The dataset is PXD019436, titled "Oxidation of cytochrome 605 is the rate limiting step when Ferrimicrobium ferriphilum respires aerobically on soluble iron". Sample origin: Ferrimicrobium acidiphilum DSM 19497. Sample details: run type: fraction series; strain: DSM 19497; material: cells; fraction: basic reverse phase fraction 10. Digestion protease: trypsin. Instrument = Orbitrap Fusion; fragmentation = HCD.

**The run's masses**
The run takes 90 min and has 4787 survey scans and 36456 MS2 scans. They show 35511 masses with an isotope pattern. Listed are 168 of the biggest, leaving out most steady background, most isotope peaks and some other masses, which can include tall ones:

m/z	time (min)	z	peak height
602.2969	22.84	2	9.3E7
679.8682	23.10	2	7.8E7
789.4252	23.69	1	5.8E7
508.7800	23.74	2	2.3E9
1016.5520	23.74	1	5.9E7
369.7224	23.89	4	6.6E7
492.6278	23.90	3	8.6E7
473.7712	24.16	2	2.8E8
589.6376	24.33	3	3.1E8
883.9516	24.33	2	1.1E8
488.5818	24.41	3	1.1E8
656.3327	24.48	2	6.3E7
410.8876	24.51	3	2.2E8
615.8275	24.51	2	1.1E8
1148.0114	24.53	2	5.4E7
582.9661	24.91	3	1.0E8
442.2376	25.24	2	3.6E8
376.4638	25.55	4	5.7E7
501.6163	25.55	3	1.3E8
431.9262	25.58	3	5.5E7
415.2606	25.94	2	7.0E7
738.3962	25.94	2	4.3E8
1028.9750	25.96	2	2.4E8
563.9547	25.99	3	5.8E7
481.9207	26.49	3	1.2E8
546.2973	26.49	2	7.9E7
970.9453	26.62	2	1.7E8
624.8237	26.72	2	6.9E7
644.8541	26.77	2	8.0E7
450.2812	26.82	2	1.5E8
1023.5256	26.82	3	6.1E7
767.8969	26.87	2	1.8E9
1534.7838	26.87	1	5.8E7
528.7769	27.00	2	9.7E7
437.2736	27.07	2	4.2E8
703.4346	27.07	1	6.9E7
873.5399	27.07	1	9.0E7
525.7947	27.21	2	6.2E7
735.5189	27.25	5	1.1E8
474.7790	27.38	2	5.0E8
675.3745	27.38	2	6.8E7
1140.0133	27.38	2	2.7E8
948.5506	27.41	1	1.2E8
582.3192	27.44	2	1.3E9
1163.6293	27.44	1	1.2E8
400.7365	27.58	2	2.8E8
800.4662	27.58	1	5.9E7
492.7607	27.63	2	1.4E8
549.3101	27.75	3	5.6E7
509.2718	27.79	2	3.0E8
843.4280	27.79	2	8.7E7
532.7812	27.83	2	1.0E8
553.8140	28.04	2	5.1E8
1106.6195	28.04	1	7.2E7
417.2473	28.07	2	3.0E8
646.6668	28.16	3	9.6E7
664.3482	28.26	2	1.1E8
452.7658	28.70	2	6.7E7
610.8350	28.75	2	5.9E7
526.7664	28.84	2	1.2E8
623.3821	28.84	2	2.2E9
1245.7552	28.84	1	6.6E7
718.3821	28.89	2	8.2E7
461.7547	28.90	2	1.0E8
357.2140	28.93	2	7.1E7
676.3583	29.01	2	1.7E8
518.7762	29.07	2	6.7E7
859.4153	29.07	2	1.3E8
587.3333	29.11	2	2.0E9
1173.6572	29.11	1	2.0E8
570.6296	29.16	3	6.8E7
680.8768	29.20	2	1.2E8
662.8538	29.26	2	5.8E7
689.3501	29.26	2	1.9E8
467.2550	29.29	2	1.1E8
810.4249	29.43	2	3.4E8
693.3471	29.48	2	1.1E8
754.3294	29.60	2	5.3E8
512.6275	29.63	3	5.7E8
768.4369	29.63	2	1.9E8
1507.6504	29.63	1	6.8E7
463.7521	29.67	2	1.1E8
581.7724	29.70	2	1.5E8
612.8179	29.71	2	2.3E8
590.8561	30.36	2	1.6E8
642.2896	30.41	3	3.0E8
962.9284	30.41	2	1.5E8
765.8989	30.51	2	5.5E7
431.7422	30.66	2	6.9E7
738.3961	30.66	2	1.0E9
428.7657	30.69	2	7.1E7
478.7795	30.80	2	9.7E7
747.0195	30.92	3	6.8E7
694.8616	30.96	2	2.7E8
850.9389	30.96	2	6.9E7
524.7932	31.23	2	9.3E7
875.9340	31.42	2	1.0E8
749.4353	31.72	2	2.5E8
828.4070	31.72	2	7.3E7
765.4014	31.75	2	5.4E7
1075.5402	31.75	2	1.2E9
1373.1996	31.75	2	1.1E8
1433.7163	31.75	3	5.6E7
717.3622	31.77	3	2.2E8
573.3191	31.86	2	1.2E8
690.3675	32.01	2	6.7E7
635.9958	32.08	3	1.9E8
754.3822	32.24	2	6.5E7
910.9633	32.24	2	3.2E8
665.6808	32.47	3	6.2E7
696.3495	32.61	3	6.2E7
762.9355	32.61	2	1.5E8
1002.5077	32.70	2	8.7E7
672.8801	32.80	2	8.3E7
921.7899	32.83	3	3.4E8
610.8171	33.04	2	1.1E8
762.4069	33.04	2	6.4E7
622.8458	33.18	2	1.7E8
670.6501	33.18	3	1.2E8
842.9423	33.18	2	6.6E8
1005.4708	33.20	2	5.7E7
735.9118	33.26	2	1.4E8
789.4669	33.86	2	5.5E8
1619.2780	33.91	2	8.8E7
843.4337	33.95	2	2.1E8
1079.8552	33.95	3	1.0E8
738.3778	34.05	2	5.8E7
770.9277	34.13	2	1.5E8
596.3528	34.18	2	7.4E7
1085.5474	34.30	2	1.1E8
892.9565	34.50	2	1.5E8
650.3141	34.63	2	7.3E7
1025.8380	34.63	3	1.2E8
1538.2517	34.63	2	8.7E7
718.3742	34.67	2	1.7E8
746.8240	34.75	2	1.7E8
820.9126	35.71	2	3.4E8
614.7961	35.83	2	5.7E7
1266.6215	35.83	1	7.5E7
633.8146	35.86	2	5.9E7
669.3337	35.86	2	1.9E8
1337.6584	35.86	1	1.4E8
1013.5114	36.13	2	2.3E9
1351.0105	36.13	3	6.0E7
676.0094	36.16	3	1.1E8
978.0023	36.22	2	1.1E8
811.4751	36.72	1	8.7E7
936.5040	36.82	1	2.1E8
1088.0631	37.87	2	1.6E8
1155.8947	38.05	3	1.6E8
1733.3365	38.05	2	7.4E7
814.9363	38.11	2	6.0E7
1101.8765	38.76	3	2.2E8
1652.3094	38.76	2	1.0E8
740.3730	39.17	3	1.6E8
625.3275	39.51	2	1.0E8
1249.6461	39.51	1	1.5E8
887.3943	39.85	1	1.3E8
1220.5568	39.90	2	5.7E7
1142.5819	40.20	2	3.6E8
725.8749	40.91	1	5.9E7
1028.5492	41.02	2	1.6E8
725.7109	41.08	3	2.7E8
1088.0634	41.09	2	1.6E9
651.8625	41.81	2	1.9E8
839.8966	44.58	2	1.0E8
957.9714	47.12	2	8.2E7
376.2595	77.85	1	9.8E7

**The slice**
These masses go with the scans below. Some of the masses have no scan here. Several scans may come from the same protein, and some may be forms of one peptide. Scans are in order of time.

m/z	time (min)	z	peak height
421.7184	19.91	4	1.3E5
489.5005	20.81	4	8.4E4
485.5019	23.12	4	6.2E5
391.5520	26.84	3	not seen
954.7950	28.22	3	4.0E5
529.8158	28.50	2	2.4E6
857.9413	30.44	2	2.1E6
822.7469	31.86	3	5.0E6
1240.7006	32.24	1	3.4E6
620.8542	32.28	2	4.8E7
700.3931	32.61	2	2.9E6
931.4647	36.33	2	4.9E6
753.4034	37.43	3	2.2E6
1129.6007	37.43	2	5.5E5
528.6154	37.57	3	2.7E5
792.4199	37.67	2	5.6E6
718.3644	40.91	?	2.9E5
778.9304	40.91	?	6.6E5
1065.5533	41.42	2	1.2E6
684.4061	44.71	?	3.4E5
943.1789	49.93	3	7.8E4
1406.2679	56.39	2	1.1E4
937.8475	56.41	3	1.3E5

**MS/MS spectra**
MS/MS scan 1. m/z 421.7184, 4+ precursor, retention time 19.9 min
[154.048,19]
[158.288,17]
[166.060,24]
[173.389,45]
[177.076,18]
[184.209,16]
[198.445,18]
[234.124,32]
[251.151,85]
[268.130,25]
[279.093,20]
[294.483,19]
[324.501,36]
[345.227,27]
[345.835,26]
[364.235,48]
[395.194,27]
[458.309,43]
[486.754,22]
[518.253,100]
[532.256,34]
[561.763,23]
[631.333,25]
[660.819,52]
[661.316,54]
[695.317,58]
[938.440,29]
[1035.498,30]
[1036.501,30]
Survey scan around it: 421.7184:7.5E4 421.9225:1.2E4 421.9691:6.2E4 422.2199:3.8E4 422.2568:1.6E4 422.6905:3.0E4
Hits:
- ILHPTSPGSVYHM(ox)TK (confidence 95%)
- IHLPTSPGSVYHM(ox)TK (confidence 5%)
The peaks leave doubt about the order of one residue pair.
Source protein: NAD dependent epimerase/dehydratase family protein (FEAC_10160, A0A0D8FYD1)
Fragment annotation, taking the likeliest candidate: {"int LH": 251.15, "y7^3+": 294.48, "y9^3+": 345.84, "b3": 364.24, "y3": 395.19, "y9^2+": 518.25, "y4": 532.26, "y10^2+": 561.76, "y12^2+": 660.82, "y12^2+ M+1": 661.32, "y5": 695.32, "y8": 938.44, "y9": 1035.50, "y9 M+1": 1036.50}

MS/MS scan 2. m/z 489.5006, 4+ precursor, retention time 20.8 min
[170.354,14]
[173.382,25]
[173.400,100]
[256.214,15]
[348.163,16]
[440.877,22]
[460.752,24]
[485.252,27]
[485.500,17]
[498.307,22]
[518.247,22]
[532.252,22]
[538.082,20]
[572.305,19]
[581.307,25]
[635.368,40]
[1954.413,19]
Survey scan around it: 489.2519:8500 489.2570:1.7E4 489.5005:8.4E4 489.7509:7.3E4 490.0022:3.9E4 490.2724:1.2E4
Compared with scan 1, this peptide measures about 271.13 Da heavier. The peaks in common include that scan's y4 and y9^2+. Shifted by that mass: scan 1's b3 to 635.37 (b5 here).
Hits:
- RDILHPTSPGSVYHM(ox)TK (confidence 90%)
Source protein: NAD dependent epimerase/dehydratase family protein (FEAC_10160, A0A0D8FYD1)
Fragment annotation: {"y5^2+": 348.16, "y12^3+": 440.88, "b8^2+": 460.75, "p-17^4+": 485.25, "p-17^4+ M+1": 485.50, "b4": 498.31, "y9^2+": 518.25, "y4": 532.25, "b11-18^2+": 572.31, "b11^2+": 581.31, "b5": 635.37}

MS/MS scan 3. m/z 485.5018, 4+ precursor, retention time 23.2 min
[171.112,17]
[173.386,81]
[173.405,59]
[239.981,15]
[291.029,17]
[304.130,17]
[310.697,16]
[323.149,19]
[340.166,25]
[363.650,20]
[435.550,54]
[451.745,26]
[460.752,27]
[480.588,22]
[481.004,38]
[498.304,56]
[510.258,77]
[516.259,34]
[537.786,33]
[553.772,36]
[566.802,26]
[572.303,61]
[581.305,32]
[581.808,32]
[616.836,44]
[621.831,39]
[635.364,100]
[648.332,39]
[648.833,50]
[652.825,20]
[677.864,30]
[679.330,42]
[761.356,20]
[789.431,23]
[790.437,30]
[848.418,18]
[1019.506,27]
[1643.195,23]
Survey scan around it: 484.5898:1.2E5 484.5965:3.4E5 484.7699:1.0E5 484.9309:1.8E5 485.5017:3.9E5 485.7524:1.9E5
Compared with scan 2, the neutral mass is about 16.00 Da lighter. The peaks in common include that scan's b4, b5, b8^2+ and b11^2+. Moved by the same mass, divided by the ion's charge: that scan's y4 to 516.26, y5^2+ to 340.17, y9^2+ to 510.26, y12^3+ to 435.55.
Hits:
- RDILHPTSPGSVYHMTK (confidence 99%)
Source protein: NAD dependent epimerase/dehydratase family protein (FEAC_10160, A0A0D8FYD1)
Fragment annotation: {"y5^2+": 340.17, "y12^3+": 435.55, "b8-18^2+": 451.75, "b8^2+": 460.75, "p-18^4+": 481.00, "b4": 498.30, "y9^2+": 510.26, "y4": 516.26, "b10^2+": 537.79, "y10^2+": 553.77, "b11-18^2+": 572.30, "b11^2+": 581.31, "b11^2+ M+1": 581.81, "b12-18^2+": 621.83, "b5": 635.36, "y12^2+": 652.83, "y5": 679.33, "y6-17": 761.36, "y9": 1019.51}

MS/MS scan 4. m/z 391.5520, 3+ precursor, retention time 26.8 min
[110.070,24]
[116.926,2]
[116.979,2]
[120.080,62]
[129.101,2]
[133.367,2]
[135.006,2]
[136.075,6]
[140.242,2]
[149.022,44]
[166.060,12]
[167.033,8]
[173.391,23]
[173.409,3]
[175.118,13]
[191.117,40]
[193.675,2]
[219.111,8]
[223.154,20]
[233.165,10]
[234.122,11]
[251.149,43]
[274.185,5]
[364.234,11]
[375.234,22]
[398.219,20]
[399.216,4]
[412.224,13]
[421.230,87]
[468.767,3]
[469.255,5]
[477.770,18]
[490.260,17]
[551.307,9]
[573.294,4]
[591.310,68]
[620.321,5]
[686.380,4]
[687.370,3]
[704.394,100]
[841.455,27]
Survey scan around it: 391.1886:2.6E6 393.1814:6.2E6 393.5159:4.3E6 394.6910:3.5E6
Hits:
- AFIHITDTVR (confidence 99%)
Source protein: NAD dependent epimerase/dehydratase family protein (FEAC_10160, A0A0D8FYD1)
Fragment annotation: {"H immonium": 110.07, "F immonium": 120.08, "y1": 175.12, "a2": 191.12, "b2": 219.11, "int IH-28": 223.15, "int IH": 251.15, "y2": 274.19, "int IHI": 364.23, "y3": 375.23, "int FIH": 398.22, "y7-18^2+": 412.22, "y7^2+": 421.23, "y8-18^2+": 468.77, "b4": 469.26, "y8^2+": 477.77, "y4": 490.26, "y9^2+": 551.31, "y5-18": 573.29, "y5": 591.31, "y6-18": 686.38, "y6-17": 687.37, "y6": 704.39, "y7": 841.46}

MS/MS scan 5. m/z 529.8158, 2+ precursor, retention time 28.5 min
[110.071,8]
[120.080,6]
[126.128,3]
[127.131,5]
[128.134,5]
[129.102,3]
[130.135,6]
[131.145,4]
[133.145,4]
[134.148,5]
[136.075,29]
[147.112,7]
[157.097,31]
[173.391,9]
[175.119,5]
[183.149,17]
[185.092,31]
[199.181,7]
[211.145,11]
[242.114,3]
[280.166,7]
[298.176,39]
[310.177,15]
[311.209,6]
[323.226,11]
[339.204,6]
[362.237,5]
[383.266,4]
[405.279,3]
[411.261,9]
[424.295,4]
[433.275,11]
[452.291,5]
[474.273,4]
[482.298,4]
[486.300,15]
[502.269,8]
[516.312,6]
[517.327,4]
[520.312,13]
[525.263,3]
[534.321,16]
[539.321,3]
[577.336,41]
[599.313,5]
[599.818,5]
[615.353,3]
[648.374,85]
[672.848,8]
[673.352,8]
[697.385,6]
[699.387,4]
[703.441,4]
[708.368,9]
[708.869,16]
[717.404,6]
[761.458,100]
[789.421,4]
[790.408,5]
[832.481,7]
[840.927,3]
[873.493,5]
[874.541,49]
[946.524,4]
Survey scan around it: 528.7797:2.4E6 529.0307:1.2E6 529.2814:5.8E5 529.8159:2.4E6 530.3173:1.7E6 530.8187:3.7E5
Hits:
- SPIIAGPIYK (confidence 99%)
Source protein: ABC-2 family transporter protein (FEAC_15540, A0A0D8FTL6)
Fragment annotation: {"y1-18": 129.10, "Y immonium": 136.08, "y1": 147.11, "a2": 157.10, "int PI-28": 183.15, "b2": 185.09, "int PI": 211.15, "b3-18": 280.17, "b3": 298.18, "y2": 310.18, "int IAGP": 339.20, "a4": 383.27, "b4": 411.26, "int PIIAG": 452.29, "b5": 482.30, "y9^2+": 486.30, "y4": 520.31, "b6": 539.32, "y5": 577.34, "y6": 648.37, "y7": 761.46, "y8": 874.54}

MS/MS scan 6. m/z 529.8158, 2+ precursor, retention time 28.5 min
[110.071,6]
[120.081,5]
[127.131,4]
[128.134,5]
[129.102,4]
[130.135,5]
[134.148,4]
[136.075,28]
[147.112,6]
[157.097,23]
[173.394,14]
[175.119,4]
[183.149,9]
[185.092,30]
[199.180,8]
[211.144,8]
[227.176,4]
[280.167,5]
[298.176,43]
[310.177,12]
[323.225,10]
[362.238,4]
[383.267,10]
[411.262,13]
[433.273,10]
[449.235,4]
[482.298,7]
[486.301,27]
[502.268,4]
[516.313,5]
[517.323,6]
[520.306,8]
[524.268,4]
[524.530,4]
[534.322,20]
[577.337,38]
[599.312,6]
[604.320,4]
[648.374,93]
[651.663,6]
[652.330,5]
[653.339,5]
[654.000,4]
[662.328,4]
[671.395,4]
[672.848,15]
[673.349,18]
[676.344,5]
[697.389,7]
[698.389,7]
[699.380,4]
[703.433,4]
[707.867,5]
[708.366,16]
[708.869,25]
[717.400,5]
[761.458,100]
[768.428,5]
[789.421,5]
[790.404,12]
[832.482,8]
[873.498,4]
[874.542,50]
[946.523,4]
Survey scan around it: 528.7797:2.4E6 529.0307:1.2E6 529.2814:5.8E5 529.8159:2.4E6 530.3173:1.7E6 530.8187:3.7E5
The same precursor as scan 5 and at about the same time. Shared peaks include that scan's b5, y1, y2, y5, y6, y7, y8 and y9^2+.
Hits:
- SPIIAGPIYK (confidence 99%)
Source protein: ABC-2 family transporter protein (FEAC_15540, A0A0D8FTL6)
Fragment annotation: {"y1-18": 129.10, "Y immonium": 136.08, "y1": 147.11, "a2": 157.10, "int PI-28": 183.15, "b2": 185.09, "int II-28": 199.18, "int PI": 211.14, "int II": 227.18, "b3-18": 280.17, "b3": 298.18, "y2": 310.18, "a4": 383.27, "b4": 411.26, "b5": 482.30, "y9^2+": 486.30, "y5": 577.34, "y6": 648.37, "y7": 761.46, "y8": 874.54}

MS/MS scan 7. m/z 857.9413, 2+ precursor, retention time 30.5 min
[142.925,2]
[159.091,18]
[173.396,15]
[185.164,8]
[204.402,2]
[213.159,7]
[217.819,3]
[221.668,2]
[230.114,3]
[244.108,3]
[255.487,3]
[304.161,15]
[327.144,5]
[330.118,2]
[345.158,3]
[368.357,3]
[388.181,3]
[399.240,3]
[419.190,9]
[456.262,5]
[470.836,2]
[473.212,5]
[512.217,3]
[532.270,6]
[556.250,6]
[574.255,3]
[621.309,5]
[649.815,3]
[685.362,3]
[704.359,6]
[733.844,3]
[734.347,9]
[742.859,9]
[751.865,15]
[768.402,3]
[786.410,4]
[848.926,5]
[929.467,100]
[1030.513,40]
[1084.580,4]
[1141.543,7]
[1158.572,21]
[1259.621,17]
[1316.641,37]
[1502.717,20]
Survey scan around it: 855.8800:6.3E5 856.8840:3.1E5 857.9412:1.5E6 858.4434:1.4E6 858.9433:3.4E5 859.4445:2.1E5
Hits:
- IVWGTQTPQTAIDER (confidence 99%)
Source protein: NAD dependent epimerase/dehydratase family protein (FEAC_10160, A0A0D8FYD1)
Fragment annotation: {"W immonium": 159.09, "a2": 185.16, "b2": 213.16, "int TQ": 230.11, "int WG": 244.11, "y2": 304.16, "int WGT-18": 327.14, "int WGT": 345.16, "int GTQT": 388.18, "b3": 399.24, "y3": 419.19, "b4": 456.26, "int WGTQ": 473.21, "y4": 532.27, "y11-18^2+": 621.31, "y12-18^2+": 649.82, "b6": 685.36, "y6": 704.36, "y13-18^2+": 742.86, "y13^2+": 751.87, "b7-18": 768.40, "b7": 786.41, "p-18^2+": 848.93, "y8": 929.47, "y9": 1030.51, "y10-17": 1141.54, "y10": 1158.57, "y11": 1259.62, "y12": 1316.64, "y13": 1502.72}

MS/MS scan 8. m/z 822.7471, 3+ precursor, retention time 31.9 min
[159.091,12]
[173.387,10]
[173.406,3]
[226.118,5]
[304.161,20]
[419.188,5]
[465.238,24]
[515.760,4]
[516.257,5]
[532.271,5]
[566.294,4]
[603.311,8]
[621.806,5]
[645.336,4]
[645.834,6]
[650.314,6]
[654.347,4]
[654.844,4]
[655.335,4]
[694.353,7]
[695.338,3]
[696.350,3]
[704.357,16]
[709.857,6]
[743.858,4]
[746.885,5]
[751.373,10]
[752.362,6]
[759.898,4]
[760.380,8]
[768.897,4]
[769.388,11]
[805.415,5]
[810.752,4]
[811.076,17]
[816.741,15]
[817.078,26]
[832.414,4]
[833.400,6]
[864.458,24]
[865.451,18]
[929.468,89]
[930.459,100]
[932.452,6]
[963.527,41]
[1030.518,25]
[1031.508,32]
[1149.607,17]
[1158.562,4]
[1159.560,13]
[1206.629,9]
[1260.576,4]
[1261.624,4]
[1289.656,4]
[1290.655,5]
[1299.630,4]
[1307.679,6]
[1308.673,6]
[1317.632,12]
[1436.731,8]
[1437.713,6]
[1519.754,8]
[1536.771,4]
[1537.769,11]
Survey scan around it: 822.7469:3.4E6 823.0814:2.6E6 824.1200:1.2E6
Relative to scan 7, this peptide measures about 751.35 Da heavier. Recurring here: scan 7's y2, y3, y4, y6, y8 and y9. Shifted by that mass: that scan's b6 to 1436.73 (b13 here), b7 to 1537.77 (b14 here).
Hits:
- VTDLHQGIVWGTQ(deam)TPQTAIDER (confidence 98%)
Source protein: NAD dependent epimerase/dehydratase family protein (FEAC_10160, A0A0D8FYD1)
Fragment annotation: {"W immonium": 159.09, "int PQ": 226.12, "y2": 304.16, "y3": 419.19, "y8^2+": 465.24, "y9^2+": 515.76, "y4": 532.27, "b5": 566.29, "y5": 603.31, "y11-18^2+": 621.81, "b12-18^2+": 645.34, "b12-17^2+": 645.83, "y12-18^2+": 650.31, "b12^2+": 654.35, "b12^2+ M+1": 654.84, "b6": 694.35, "y6": 704.36, "b13-18^2+": 709.86, "b7": 751.37, "y13^2+": 752.36, "b14-18^2+": 760.38, "b14^2+": 769.39, "p-18^3+": 816.74, "p-17^3+": 817.08, "y7": 832.41, "b8": 864.46, "y8": 929.47, "b9": 963.53, "y9": 1030.52, "b10": 1149.61, "y10": 1159.56, "b11": 1206.63, "b12-18": 1289.66, "b12-17": 1290.66, "y12-18": 1299.63, "b12": 1307.68, "b12 M+1": 1308.67, "y12": 1317.63, "b13": 1436.73, "b14-18": 1519.75, "b14": 1537.77}

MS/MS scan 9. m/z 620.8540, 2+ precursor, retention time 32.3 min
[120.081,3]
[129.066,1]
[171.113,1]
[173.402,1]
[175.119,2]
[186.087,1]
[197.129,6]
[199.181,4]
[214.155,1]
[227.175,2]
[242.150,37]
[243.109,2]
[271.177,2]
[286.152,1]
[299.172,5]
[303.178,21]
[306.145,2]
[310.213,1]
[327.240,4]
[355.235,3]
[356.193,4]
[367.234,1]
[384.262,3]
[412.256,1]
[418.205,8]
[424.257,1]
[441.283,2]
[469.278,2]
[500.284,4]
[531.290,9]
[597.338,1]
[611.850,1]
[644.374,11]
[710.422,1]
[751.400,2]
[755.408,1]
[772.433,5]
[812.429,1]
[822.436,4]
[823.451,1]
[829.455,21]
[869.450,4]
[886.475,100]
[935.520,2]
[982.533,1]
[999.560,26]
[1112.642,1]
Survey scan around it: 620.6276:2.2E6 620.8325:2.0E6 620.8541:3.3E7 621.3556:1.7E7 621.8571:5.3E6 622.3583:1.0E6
Hits:
- GALLGGQLLDQR (confidence 99%)
Source protein: Large ribosomal subunit protein uL10 (rplJ, A0A0D8FWM3)
Fragment annotation: {"b2": 129.07, "int LG": 171.11, "y1": 175.12, "int GQ": 186.09, "int LL-28": 199.18, "a3": 214.16, "int LL": 227.18, "b3": 242.15, "int GGQ": 243.11, "y2-17": 286.15, "int GQL": 299.17, "y2": 303.18, "a4": 327.24, "b4": 355.24, "int LGGQ": 356.19, "a5": 384.26, "b5": 412.26, "y3": 418.21, "a6": 441.28, "b6": 469.28, "y9^2+": 500.28, "y4": 531.29, "b7": 597.34, "p-18^2+": 611.85, "y5": 644.37, "b8": 710.42, "y6-17": 755.41, "y6": 772.43, "y7-17": 812.43, "y7": 829.46, "y8-17": 869.45, "y8": 886.48, "y9-17": 982.53, "y9": 999.56, "y10": 1112.64}

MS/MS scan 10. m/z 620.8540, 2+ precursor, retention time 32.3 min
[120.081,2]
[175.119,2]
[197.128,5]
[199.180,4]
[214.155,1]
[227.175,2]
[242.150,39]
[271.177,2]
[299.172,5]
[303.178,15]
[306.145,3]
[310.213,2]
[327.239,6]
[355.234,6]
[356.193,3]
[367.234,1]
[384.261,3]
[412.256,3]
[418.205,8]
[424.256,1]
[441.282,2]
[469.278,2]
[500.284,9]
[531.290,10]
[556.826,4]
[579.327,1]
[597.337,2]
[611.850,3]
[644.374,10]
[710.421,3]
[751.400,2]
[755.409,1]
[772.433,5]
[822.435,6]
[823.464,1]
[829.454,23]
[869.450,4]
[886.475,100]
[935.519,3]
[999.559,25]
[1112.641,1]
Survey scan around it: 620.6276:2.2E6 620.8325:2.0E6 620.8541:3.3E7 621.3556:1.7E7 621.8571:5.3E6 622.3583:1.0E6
Same precursor as scan 9 and at about the same time. The peaks in common include that scan's y4, y5, y6, y7, y8, y9, y9^2+ and y10.
Hits:
- GALLGGQLLDQR (confidence 99%)
Source protein: Large ribosomal subunit protein uL10 (rplJ, A0A0D8FWM3)
Fragment annotation: {"y1": 175.12, "int LL-28": 199.18, "a3": 214.16, "int LL": 227.18, "b3": 242.15, "int GQL": 299.17, "y2": 303.18, "a4": 327.24, "b4": 355.23, "int LGGQ": 356.19, "a5": 384.26, "b5": 412.26, "y3": 418.21, "a6": 441.28, "b6": 469.28, "y9^2+": 500.28, "y4": 531.29, "y10^2+": 556.83, "b7-18": 579.33, "b7": 597.34, "p-18^2+": 611.85, "y5": 644.37, "b8": 710.42, "y6-17": 755.41, "y6": 772.43, "y7": 829.45, "y8-17": 869.45, "y8": 886.48, "y9": 999.56, "y10": 1112.64}

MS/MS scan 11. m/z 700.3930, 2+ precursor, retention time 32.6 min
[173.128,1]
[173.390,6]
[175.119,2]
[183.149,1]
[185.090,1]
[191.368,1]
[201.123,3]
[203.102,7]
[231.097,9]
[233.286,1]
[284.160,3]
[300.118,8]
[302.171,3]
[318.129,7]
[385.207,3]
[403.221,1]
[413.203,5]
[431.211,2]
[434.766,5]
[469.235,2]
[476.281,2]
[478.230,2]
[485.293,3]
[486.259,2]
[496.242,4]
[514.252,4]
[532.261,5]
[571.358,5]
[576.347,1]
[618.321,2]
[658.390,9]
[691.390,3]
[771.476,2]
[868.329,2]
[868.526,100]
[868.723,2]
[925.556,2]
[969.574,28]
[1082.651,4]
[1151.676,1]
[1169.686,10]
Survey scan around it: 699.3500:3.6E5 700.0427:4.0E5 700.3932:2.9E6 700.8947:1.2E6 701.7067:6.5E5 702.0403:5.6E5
Hits:
- TESLTPISPLSVR (confidence 99%)
Source protein: NAD dependent epimerase/dehydratase family protein (FEAC_10160, A0A0D8FYD1)
Fragment annotation: {"int SL-28": 173.13, "y1": 175.12, "int SL": 201.12, "a2": 203.10, "b2": 231.10, "int SLT-18": 284.16, "b3-18": 300.12, "int SLT": 302.17, "b3": 318.13, "int SPLS": 385.21, "a4": 403.22, "b4-18": 413.20, "b4": 431.21, "y8^2+": 434.77, "y9-18^2+": 476.28, "y9^2+": 485.29, "b5-18": 514.25, "b5": 532.26, "y5": 571.36, "y11-18^2+": 576.35, "y6": 658.39, "p-18^2+": 691.39, "y7": 771.48, "y8": 868.53, "y9": 969.57, "y10": 1082.65, "y11-18": 1151.68, "y11": 1169.69}

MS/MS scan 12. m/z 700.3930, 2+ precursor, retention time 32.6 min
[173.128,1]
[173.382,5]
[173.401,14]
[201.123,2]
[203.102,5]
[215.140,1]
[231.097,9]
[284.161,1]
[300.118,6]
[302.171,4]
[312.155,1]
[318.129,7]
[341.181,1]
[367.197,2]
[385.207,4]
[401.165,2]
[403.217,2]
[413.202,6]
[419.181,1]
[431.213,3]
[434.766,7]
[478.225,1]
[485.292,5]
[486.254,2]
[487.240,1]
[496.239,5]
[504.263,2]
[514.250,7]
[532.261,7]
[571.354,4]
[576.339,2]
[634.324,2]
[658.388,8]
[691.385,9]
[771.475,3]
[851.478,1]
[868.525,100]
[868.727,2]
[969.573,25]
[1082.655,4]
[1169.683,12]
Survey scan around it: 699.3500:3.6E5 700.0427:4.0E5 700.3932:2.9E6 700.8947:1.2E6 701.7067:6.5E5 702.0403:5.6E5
The same precursor as scan 11 and at about the same time. The peaks in common include that scan's y6, y7, y8, y8^2+, y9, y9^2+, y10 and y11.
Hits:
- TESLTPISPLSVR (confidence 99%)
Source protein: NAD dependent epimerase/dehydratase family protein (FEAC_10160, A0A0D8FYD1)
Fragment annotation: {"int SL-28": 173.13, "int SL": 201.12, "a2": 203.10, "int LT": 215.14, "b2": 231.10, "int SLT-18": 284.16, "b3-18": 300.12, "int SLT": 302.17, "b3": 318.13, "int SPLS": 385.21, "a4": 403.22, "b4-18": 413.20, "b4": 431.21, "y8^2+": 434.77, "y9^2+": 485.29, "a5": 504.26, "b5-18": 514.25, "b5": 532.26, "y5": 571.35, "y11-18^2+": 576.34, "y6": 658.39, "p-18^2+": 691.39, "y7": 771.48, "y8": 868.53, "y9": 969.57, "y10": 1082.66, "y11": 1169.68}

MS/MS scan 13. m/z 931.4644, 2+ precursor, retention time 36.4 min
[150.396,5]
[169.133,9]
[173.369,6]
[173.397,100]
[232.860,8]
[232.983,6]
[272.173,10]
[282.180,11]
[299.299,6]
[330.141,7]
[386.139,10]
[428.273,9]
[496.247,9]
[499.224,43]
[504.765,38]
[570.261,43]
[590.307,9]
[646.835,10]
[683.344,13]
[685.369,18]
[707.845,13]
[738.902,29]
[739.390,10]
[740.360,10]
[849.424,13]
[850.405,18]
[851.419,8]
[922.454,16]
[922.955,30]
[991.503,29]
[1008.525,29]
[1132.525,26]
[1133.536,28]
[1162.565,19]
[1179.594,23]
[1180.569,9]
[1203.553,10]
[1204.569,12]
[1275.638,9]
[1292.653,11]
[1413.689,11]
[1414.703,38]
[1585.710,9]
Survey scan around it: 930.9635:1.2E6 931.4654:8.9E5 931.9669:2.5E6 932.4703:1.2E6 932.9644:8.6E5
Hits:
- C(pyrocam)IELAIGNPPEAGERPR (confidence 70%)
Source protein: NAD dependent epimerase/dehydratase family protein (FEAC_10160, A0A0D8FYD1), if the peptide is right
Fragment annotation: {"y2": 272.17, "b3": 386.14, "y3": 428.27, "b4": 499.22, "y9^2+": 504.77, "b5": 570.26, "y12^2+": 646.84, "b6": 683.34, "y6": 685.37, "y14^2+": 738.90, "b7": 740.36, "p-18^2+": 922.45, "p-17^2+": 922.96, "y9-17": 991.50, "y9": 1008.53, "y11-17": 1162.57, "y11": 1179.59, "y12-17": 1275.64}

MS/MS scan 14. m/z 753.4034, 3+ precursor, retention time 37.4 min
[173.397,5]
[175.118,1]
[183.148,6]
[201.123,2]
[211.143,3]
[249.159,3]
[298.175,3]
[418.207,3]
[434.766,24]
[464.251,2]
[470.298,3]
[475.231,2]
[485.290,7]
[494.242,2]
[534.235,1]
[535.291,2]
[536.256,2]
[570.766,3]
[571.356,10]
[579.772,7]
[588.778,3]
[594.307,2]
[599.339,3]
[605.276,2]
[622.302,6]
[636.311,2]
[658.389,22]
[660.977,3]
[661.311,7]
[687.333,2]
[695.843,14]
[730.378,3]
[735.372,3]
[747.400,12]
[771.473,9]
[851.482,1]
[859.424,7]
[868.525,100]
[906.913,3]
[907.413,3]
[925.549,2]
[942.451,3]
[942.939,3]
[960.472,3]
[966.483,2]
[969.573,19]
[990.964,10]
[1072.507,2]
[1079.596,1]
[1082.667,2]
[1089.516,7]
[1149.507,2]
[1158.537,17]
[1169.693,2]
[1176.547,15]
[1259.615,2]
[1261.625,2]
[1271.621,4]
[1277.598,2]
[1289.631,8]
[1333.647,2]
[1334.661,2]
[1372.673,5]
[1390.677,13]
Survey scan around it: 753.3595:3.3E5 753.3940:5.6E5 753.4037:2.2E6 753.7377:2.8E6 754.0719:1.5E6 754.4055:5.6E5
Relative to scan 11, the neutral mass is about 858.42 Da heavier. Recurring here: that scan's y6, y7, y8, y8^2+, y9, y9^2+, y10 and y11. Moved by the same mass: scan 11's b2 to 1089.52 (b9 here), b3 to 1176.55 (b10 here), b4 to 1289.63 (b11 here), b5 to 1390.68 (b12 here).
Hits:
- KIDIEMETESLTPISPLSVR (confidence 99%)
Source protein: NAD dependent epimerase/dehydratase family protein (FEAC_10160, A0A0D8FYD1)
Fragment annotation: {"y1": 175.12, "int PI-28": 183.15, "int SL": 201.12, "int PI": 211.14, "int PIS": 298.18, "y8^2+": 434.77, "b4": 470.30, "y9^2+": 485.29, "b9-18^2+": 536.26, "y5": 571.36, "b10-18^2+": 579.77, "b10^2+": 588.78, "b5": 599.34, "b11-18^2+": 636.31, "y6": 658.39, "b12-17^2+": 687.33, "b12^2+": 695.84, "b6": 730.38, "p-18^3+": 747.40, "y7": 771.47, "b7": 859.42, "y8": 868.53, "b8": 960.47, "y9": 969.57, "y10": 1082.67, "b9": 1089.52, "b10-18": 1158.54, "y11": 1169.69, "b10": 1176.55, "b11-18": 1271.62, "b11": 1289.63, "b12-18": 1372.67, "b12": 1390.68}

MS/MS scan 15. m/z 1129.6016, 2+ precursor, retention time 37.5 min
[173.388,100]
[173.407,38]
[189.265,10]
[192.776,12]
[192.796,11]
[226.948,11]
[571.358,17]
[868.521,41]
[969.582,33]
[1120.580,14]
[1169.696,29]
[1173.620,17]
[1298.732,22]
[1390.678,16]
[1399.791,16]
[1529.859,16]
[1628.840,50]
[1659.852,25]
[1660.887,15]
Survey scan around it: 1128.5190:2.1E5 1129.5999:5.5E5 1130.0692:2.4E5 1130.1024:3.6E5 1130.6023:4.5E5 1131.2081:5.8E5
Same neutral mass as scan 14, at another charge and at about the same time. Recurring here: that scan's b12, y5, y8, y9 and y11.
Hits:
- KIDIEMETESLTPISPLSVR (confidence 90%)
Source protein: NAD dependent epimerase/dehydratase family protein (FEAC_10160, A0A0D8FYD1)
Fragment annotation: {"y5": 571.36, "y8": 868.52, "y9": 969.58, "p-18^2+": 1120.58, "y11": 1169.70, "y12": 1298.73, "b12": 1390.68, "y13": 1399.79, "y15": 1659.85}

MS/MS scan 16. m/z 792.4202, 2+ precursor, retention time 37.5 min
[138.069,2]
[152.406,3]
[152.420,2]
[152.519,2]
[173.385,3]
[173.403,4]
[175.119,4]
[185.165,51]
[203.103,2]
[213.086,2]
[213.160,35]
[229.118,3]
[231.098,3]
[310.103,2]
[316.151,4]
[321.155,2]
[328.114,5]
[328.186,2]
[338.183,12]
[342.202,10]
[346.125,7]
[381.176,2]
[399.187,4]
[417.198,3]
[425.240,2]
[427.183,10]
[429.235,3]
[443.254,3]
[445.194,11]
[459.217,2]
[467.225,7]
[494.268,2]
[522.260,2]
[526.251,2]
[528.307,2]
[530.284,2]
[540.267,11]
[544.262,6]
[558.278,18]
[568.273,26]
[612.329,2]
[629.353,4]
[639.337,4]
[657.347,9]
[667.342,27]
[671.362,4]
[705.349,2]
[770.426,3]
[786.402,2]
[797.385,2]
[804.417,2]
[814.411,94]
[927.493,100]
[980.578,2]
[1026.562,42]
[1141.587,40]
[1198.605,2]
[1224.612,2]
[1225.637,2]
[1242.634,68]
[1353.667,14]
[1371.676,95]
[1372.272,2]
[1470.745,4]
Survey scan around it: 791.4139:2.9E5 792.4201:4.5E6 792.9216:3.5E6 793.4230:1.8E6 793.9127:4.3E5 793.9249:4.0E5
Hits:
- LVETDVIFVTEYR (confidence 99%)
Source protein: Large ribosomal subunit protein uL10 (rplJ, A0A0D8FWM3)
Fragment annotation: {"y1": 175.12, "a2": 185.17, "int ET-28": 203.10, "int ET-18": 213.09, "b2": 213.16, "int VE": 229.12, "int ET": 231.10, "int TDV": 316.15, "y2-17": 321.16, "int ETD-18": 328.11, "int DVI": 328.19, "y2": 338.18, "b3": 342.20, "int ETD": 346.13, "b4-18": 425.24, "int TDVI": 429.24, "b4": 443.25, "int VETD": 445.19, "y3": 467.23, "a5": 530.28, "b5-18": 540.27, "b5": 558.28, "y4": 568.27, "a6": 629.35, "b6-18": 639.34, "b6": 657.35, "y5": 667.34, "b7": 770.43, "y6-17": 797.39, "y6": 814.41, "y7": 927.49, "y8": 1026.56, "y9": 1141.59, "y10": 1242.63, "y11-18": 1353.67, "y11": 1371.68, "y12": 1470.75}

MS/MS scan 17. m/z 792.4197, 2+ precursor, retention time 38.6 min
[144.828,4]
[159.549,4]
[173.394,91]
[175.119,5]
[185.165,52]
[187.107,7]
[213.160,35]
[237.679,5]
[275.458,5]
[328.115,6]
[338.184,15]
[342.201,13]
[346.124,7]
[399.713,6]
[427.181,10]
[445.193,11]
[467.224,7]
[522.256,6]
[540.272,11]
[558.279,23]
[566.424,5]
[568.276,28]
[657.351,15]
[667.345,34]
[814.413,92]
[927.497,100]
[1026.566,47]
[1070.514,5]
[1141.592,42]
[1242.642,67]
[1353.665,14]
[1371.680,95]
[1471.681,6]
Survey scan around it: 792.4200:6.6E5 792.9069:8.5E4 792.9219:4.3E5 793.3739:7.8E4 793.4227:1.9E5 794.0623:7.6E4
The same precursor as scan 16. Recurring here: that scan's y4, y5, y6, y7, y8, y9, y10 and y11.
Hits:
- LVETDVIFVTEYR (confidence 99%)
Source protein: Large ribosomal subunit protein uL10 (rplJ, A0A0D8FWM3)
Fragment annotation: {"y1": 175.12, "a2": 185.17, "b2": 213.16, "int ETD-18": 328.12, "y2": 338.18, "b3": 342.20, "int ETD": 346.12, "int VETD": 445.19, "y3": 467.22, "b5-18": 540.27, "b5": 558.28, "y4": 568.28, "b6": 657.35, "y5": 667.35, "y6": 814.41, "y7": 927.50, "y8": 1026.57, "y9": 1141.59, "y10": 1242.64, "y11-18": 1353.67, "y11": 1371.68}

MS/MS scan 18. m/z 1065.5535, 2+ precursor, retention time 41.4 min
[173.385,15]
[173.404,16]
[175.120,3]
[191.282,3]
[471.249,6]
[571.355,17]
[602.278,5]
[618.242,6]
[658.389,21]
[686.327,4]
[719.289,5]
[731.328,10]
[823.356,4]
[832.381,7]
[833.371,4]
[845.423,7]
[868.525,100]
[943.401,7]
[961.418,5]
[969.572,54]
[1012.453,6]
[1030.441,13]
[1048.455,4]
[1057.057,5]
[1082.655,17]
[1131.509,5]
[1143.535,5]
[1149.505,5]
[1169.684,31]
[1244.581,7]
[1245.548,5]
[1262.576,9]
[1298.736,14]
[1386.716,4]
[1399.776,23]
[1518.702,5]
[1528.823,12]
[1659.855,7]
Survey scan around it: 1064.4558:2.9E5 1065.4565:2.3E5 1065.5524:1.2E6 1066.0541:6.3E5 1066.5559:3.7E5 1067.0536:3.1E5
Compared with scan 14, this peptide measures about 128.10 Da lighter. Recurring here: scan 14's y1, y5, y6, y8, y9, y10 and y11. Shifted by that mass: that scan's b5 to 471.25 (b4 here), b6 to 602.28 (b5 here), b7 to 731.33 (b6 here), b8 to 832.38 (b7 here), b9 to 961.42 (b8 here).
Hits:
- IDIEMETESLTPISPLSVR (confidence 99%)
Source protein: NAD dependent epimerase/dehydratase family protein (FEAC_10160, A0A0D8FYD1)
Fragment annotation: {"y1": 175.12, "b4": 471.25, "y5": 571.36, "b5": 602.28, "y6": 658.39, "b6": 731.33, "b7": 832.38, "y8": 868.53, "b8-18": 943.40, "b8": 961.42, "y9": 969.57, "b9-18": 1030.44, "b9": 1048.46, "p-17^2+": 1057.06, "y10": 1082.66, "b10-18": 1143.54, "y11": 1169.68, "b11-18": 1244.58, "b11": 1262.58, "y12": 1298.74, "y13": 1399.78, "y14": 1528.82, "y15": 1659.86}

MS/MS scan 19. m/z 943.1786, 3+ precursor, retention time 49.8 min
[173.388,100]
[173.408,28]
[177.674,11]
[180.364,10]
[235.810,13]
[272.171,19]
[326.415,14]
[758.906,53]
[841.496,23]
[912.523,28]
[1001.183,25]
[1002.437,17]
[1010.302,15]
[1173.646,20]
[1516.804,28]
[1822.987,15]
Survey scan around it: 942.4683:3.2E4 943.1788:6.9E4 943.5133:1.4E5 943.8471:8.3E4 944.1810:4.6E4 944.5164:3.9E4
Hits:
- DVLLVQM(ox)AGLIAAPM(ox)VNFASALNALPR (confidence 60%)
Source protein: Large ribosomal subunit protein uL10 (rplJ, A0A0D8FWM3), if the peptide is right
Fragment annotation: {"y2": 272.17, "y14^2+": 758.91, "y8": 841.50, "y11": 1173.65, "y14": 1516.80}

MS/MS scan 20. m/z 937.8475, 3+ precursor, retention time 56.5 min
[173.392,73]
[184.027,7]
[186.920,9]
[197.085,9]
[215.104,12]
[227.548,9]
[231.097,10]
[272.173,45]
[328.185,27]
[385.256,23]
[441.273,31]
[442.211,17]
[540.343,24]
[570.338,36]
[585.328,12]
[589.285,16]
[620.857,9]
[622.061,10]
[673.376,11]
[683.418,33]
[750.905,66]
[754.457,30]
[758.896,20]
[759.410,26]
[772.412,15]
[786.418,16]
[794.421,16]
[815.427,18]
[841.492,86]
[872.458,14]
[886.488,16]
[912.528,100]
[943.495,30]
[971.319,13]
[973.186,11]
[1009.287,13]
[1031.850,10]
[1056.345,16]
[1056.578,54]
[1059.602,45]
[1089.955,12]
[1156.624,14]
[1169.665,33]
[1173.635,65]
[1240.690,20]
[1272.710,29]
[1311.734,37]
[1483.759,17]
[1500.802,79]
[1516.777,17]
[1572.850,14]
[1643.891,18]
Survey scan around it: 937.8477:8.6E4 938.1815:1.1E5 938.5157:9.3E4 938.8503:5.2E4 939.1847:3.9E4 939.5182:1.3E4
Hits:
- DVLLVQM(ox)AGLIAAPMVNFASALNALPR (confidence 99%)
Source protein: Large ribosomal subunit protein uL10 (rplJ, A0A0D8FWM3)
Fragment annotation: {"b2": 215.10, "y2": 272.17, "b3": 328.19, "y3": 385.26, "b4": 441.27, "int PMVN": 442.21, "b5": 540.34, "y5": 570.34, "int PMVNF": 589.29, "y6": 683.42, "y14^2+": 750.91, "y7": 754.46, "y15^2+": 786.42, "b7": 815.43, "y8": 841.49, "b8": 886.49, "y9": 912.53, "b9": 943.50, "b10": 1056.58, "y10": 1059.60, "y11-17": 1156.62, "b11": 1169.67, "y11": 1173.64, "b12": 1240.69, "y12": 1272.71, "b13": 1311.73, "y14-17": 1483.76, "y14": 1500.80}

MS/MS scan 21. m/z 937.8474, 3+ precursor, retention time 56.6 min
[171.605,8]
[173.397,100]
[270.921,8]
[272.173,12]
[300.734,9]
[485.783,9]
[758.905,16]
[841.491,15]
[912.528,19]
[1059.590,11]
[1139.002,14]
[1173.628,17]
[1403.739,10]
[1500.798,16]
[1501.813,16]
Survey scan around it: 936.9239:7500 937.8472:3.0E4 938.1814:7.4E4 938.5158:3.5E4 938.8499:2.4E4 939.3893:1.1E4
Same precursor as scan 20 and at about the same time. Recurring here: that scan's y2, y8, y9, y10, y11 and y14.
Hits:
- DVLLVQM(ox)AGLIAAPMVNFASALNALPR (confidence 70%)
- DVLLVQMAGLIAAPM(ox)VNFASALNALPR (confidence 20%)
The doubt is over which residue is modified.
Source protein: Large ribosomal subunit protein uL10 (rplJ, A0A0D8FWM3)
Fragment annotation, taking the likeliest candidate: {"y2": 272.17, "y8": 841.49, "y9": 912.53, "y10": 1059.59, "y11": 1173.63, "y13": 1403.74, "y14": 1500.80, "y14 M+1": 1501.81}

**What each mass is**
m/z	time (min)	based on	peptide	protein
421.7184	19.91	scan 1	ILHPTSPGSVYHM(ox)TK	NAD dependent epimerase/dehydratase family protein (A0A0D8FYD1)
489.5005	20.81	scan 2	RDILHPTSPGSVYHM(ox)TK	NAD dependent epimerase/dehydratase family protein (A0A0D8FYD1)
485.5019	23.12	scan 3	RDILHPTSPGSVYHMTK	NAD dependent epimerase/dehydratase family protein (A0A0D8FYD1)
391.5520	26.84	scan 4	AFIHITDTVR	NAD dependent epimerase/dehydratase family protein (A0A0D8FYD1)
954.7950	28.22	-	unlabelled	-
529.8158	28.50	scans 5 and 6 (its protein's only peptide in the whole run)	SPIIAGPIYK	ABC-2 family transporter protein (A0A0D8FTL6) (rests on one peptide)
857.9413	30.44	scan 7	IVWGTQTPQTAIDER	NAD dependent epimerase/dehydratase family protein (A0A0D8FYD1)
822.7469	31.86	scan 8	VTDLHQGIVWGTQ(deam)TPQTAIDER	NAD dependent epimerase/dehydratase family protein (A0A0D8FYD1)
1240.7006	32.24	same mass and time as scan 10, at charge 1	GALLGGQLLDQR	rplJ
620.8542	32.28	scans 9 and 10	GALLGGQLLDQR	rplJ
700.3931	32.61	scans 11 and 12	TESLTPISPLSVR	NAD dependent epimerase/dehydratase family protein (A0A0D8FYD1)
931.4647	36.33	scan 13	C(pyrocam)IELAIGNPPEAGERPR (uncertain)	NAD dependent epimerase/dehydratase family protein (A0A0D8FYD1), if the peptide is right
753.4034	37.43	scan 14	KIDIEMETESLTPISPLSVR	NAD dependent epimerase/dehydratase family protein (A0A0D8FYD1)
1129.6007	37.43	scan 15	KIDIEMETESLTPISPLSVR	NAD dependent epimerase/dehydratase family protein (A0A0D8FYD1)
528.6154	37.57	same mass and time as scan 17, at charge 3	LVETDVIFVTEYR	rplJ
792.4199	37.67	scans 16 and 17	LVETDVIFVTEYR	rplJ
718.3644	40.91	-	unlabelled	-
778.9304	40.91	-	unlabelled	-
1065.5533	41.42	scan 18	IDIEMETESLTPISPLSVR	NAD dependent epimerase/dehydratase family protein (A0A0D8FYD1)
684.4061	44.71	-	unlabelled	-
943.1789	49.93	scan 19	DVLLVQM(ox)AGLIAAPM(ox)VNFASALNALPR (uncertain)	rplJ, if the peptide is right
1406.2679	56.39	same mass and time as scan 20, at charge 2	DVLLVQM(ox)AGLIAAPMVNFASALNALPR	rplJ
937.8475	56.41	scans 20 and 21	DVLLVQM(ox)AGLIAAPMVNFASALNALPR	rplJ

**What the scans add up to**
- Scans 1, 2, 3, 4, 7, 8, 11, 12, 14, 15 and 18: 8 peptides of NAD dependent epimerase/dehydratase family protein (FEAC_10160, A0A0D8FYD1). These scans cover residues 10-29, 150-166, 184-205 and 244-253 of its 365 residues. Scan 13 may belong here too.
- Scans 9, 10, 16, 17, 20 and 21: 3 peptides of Large ribosomal subunit protein uL10 (rplJ, A0A0D8FWM3). These scans cover residues 20-32, 111-122 and 134-160 of its 176 residues. Scan 19 may belong here too.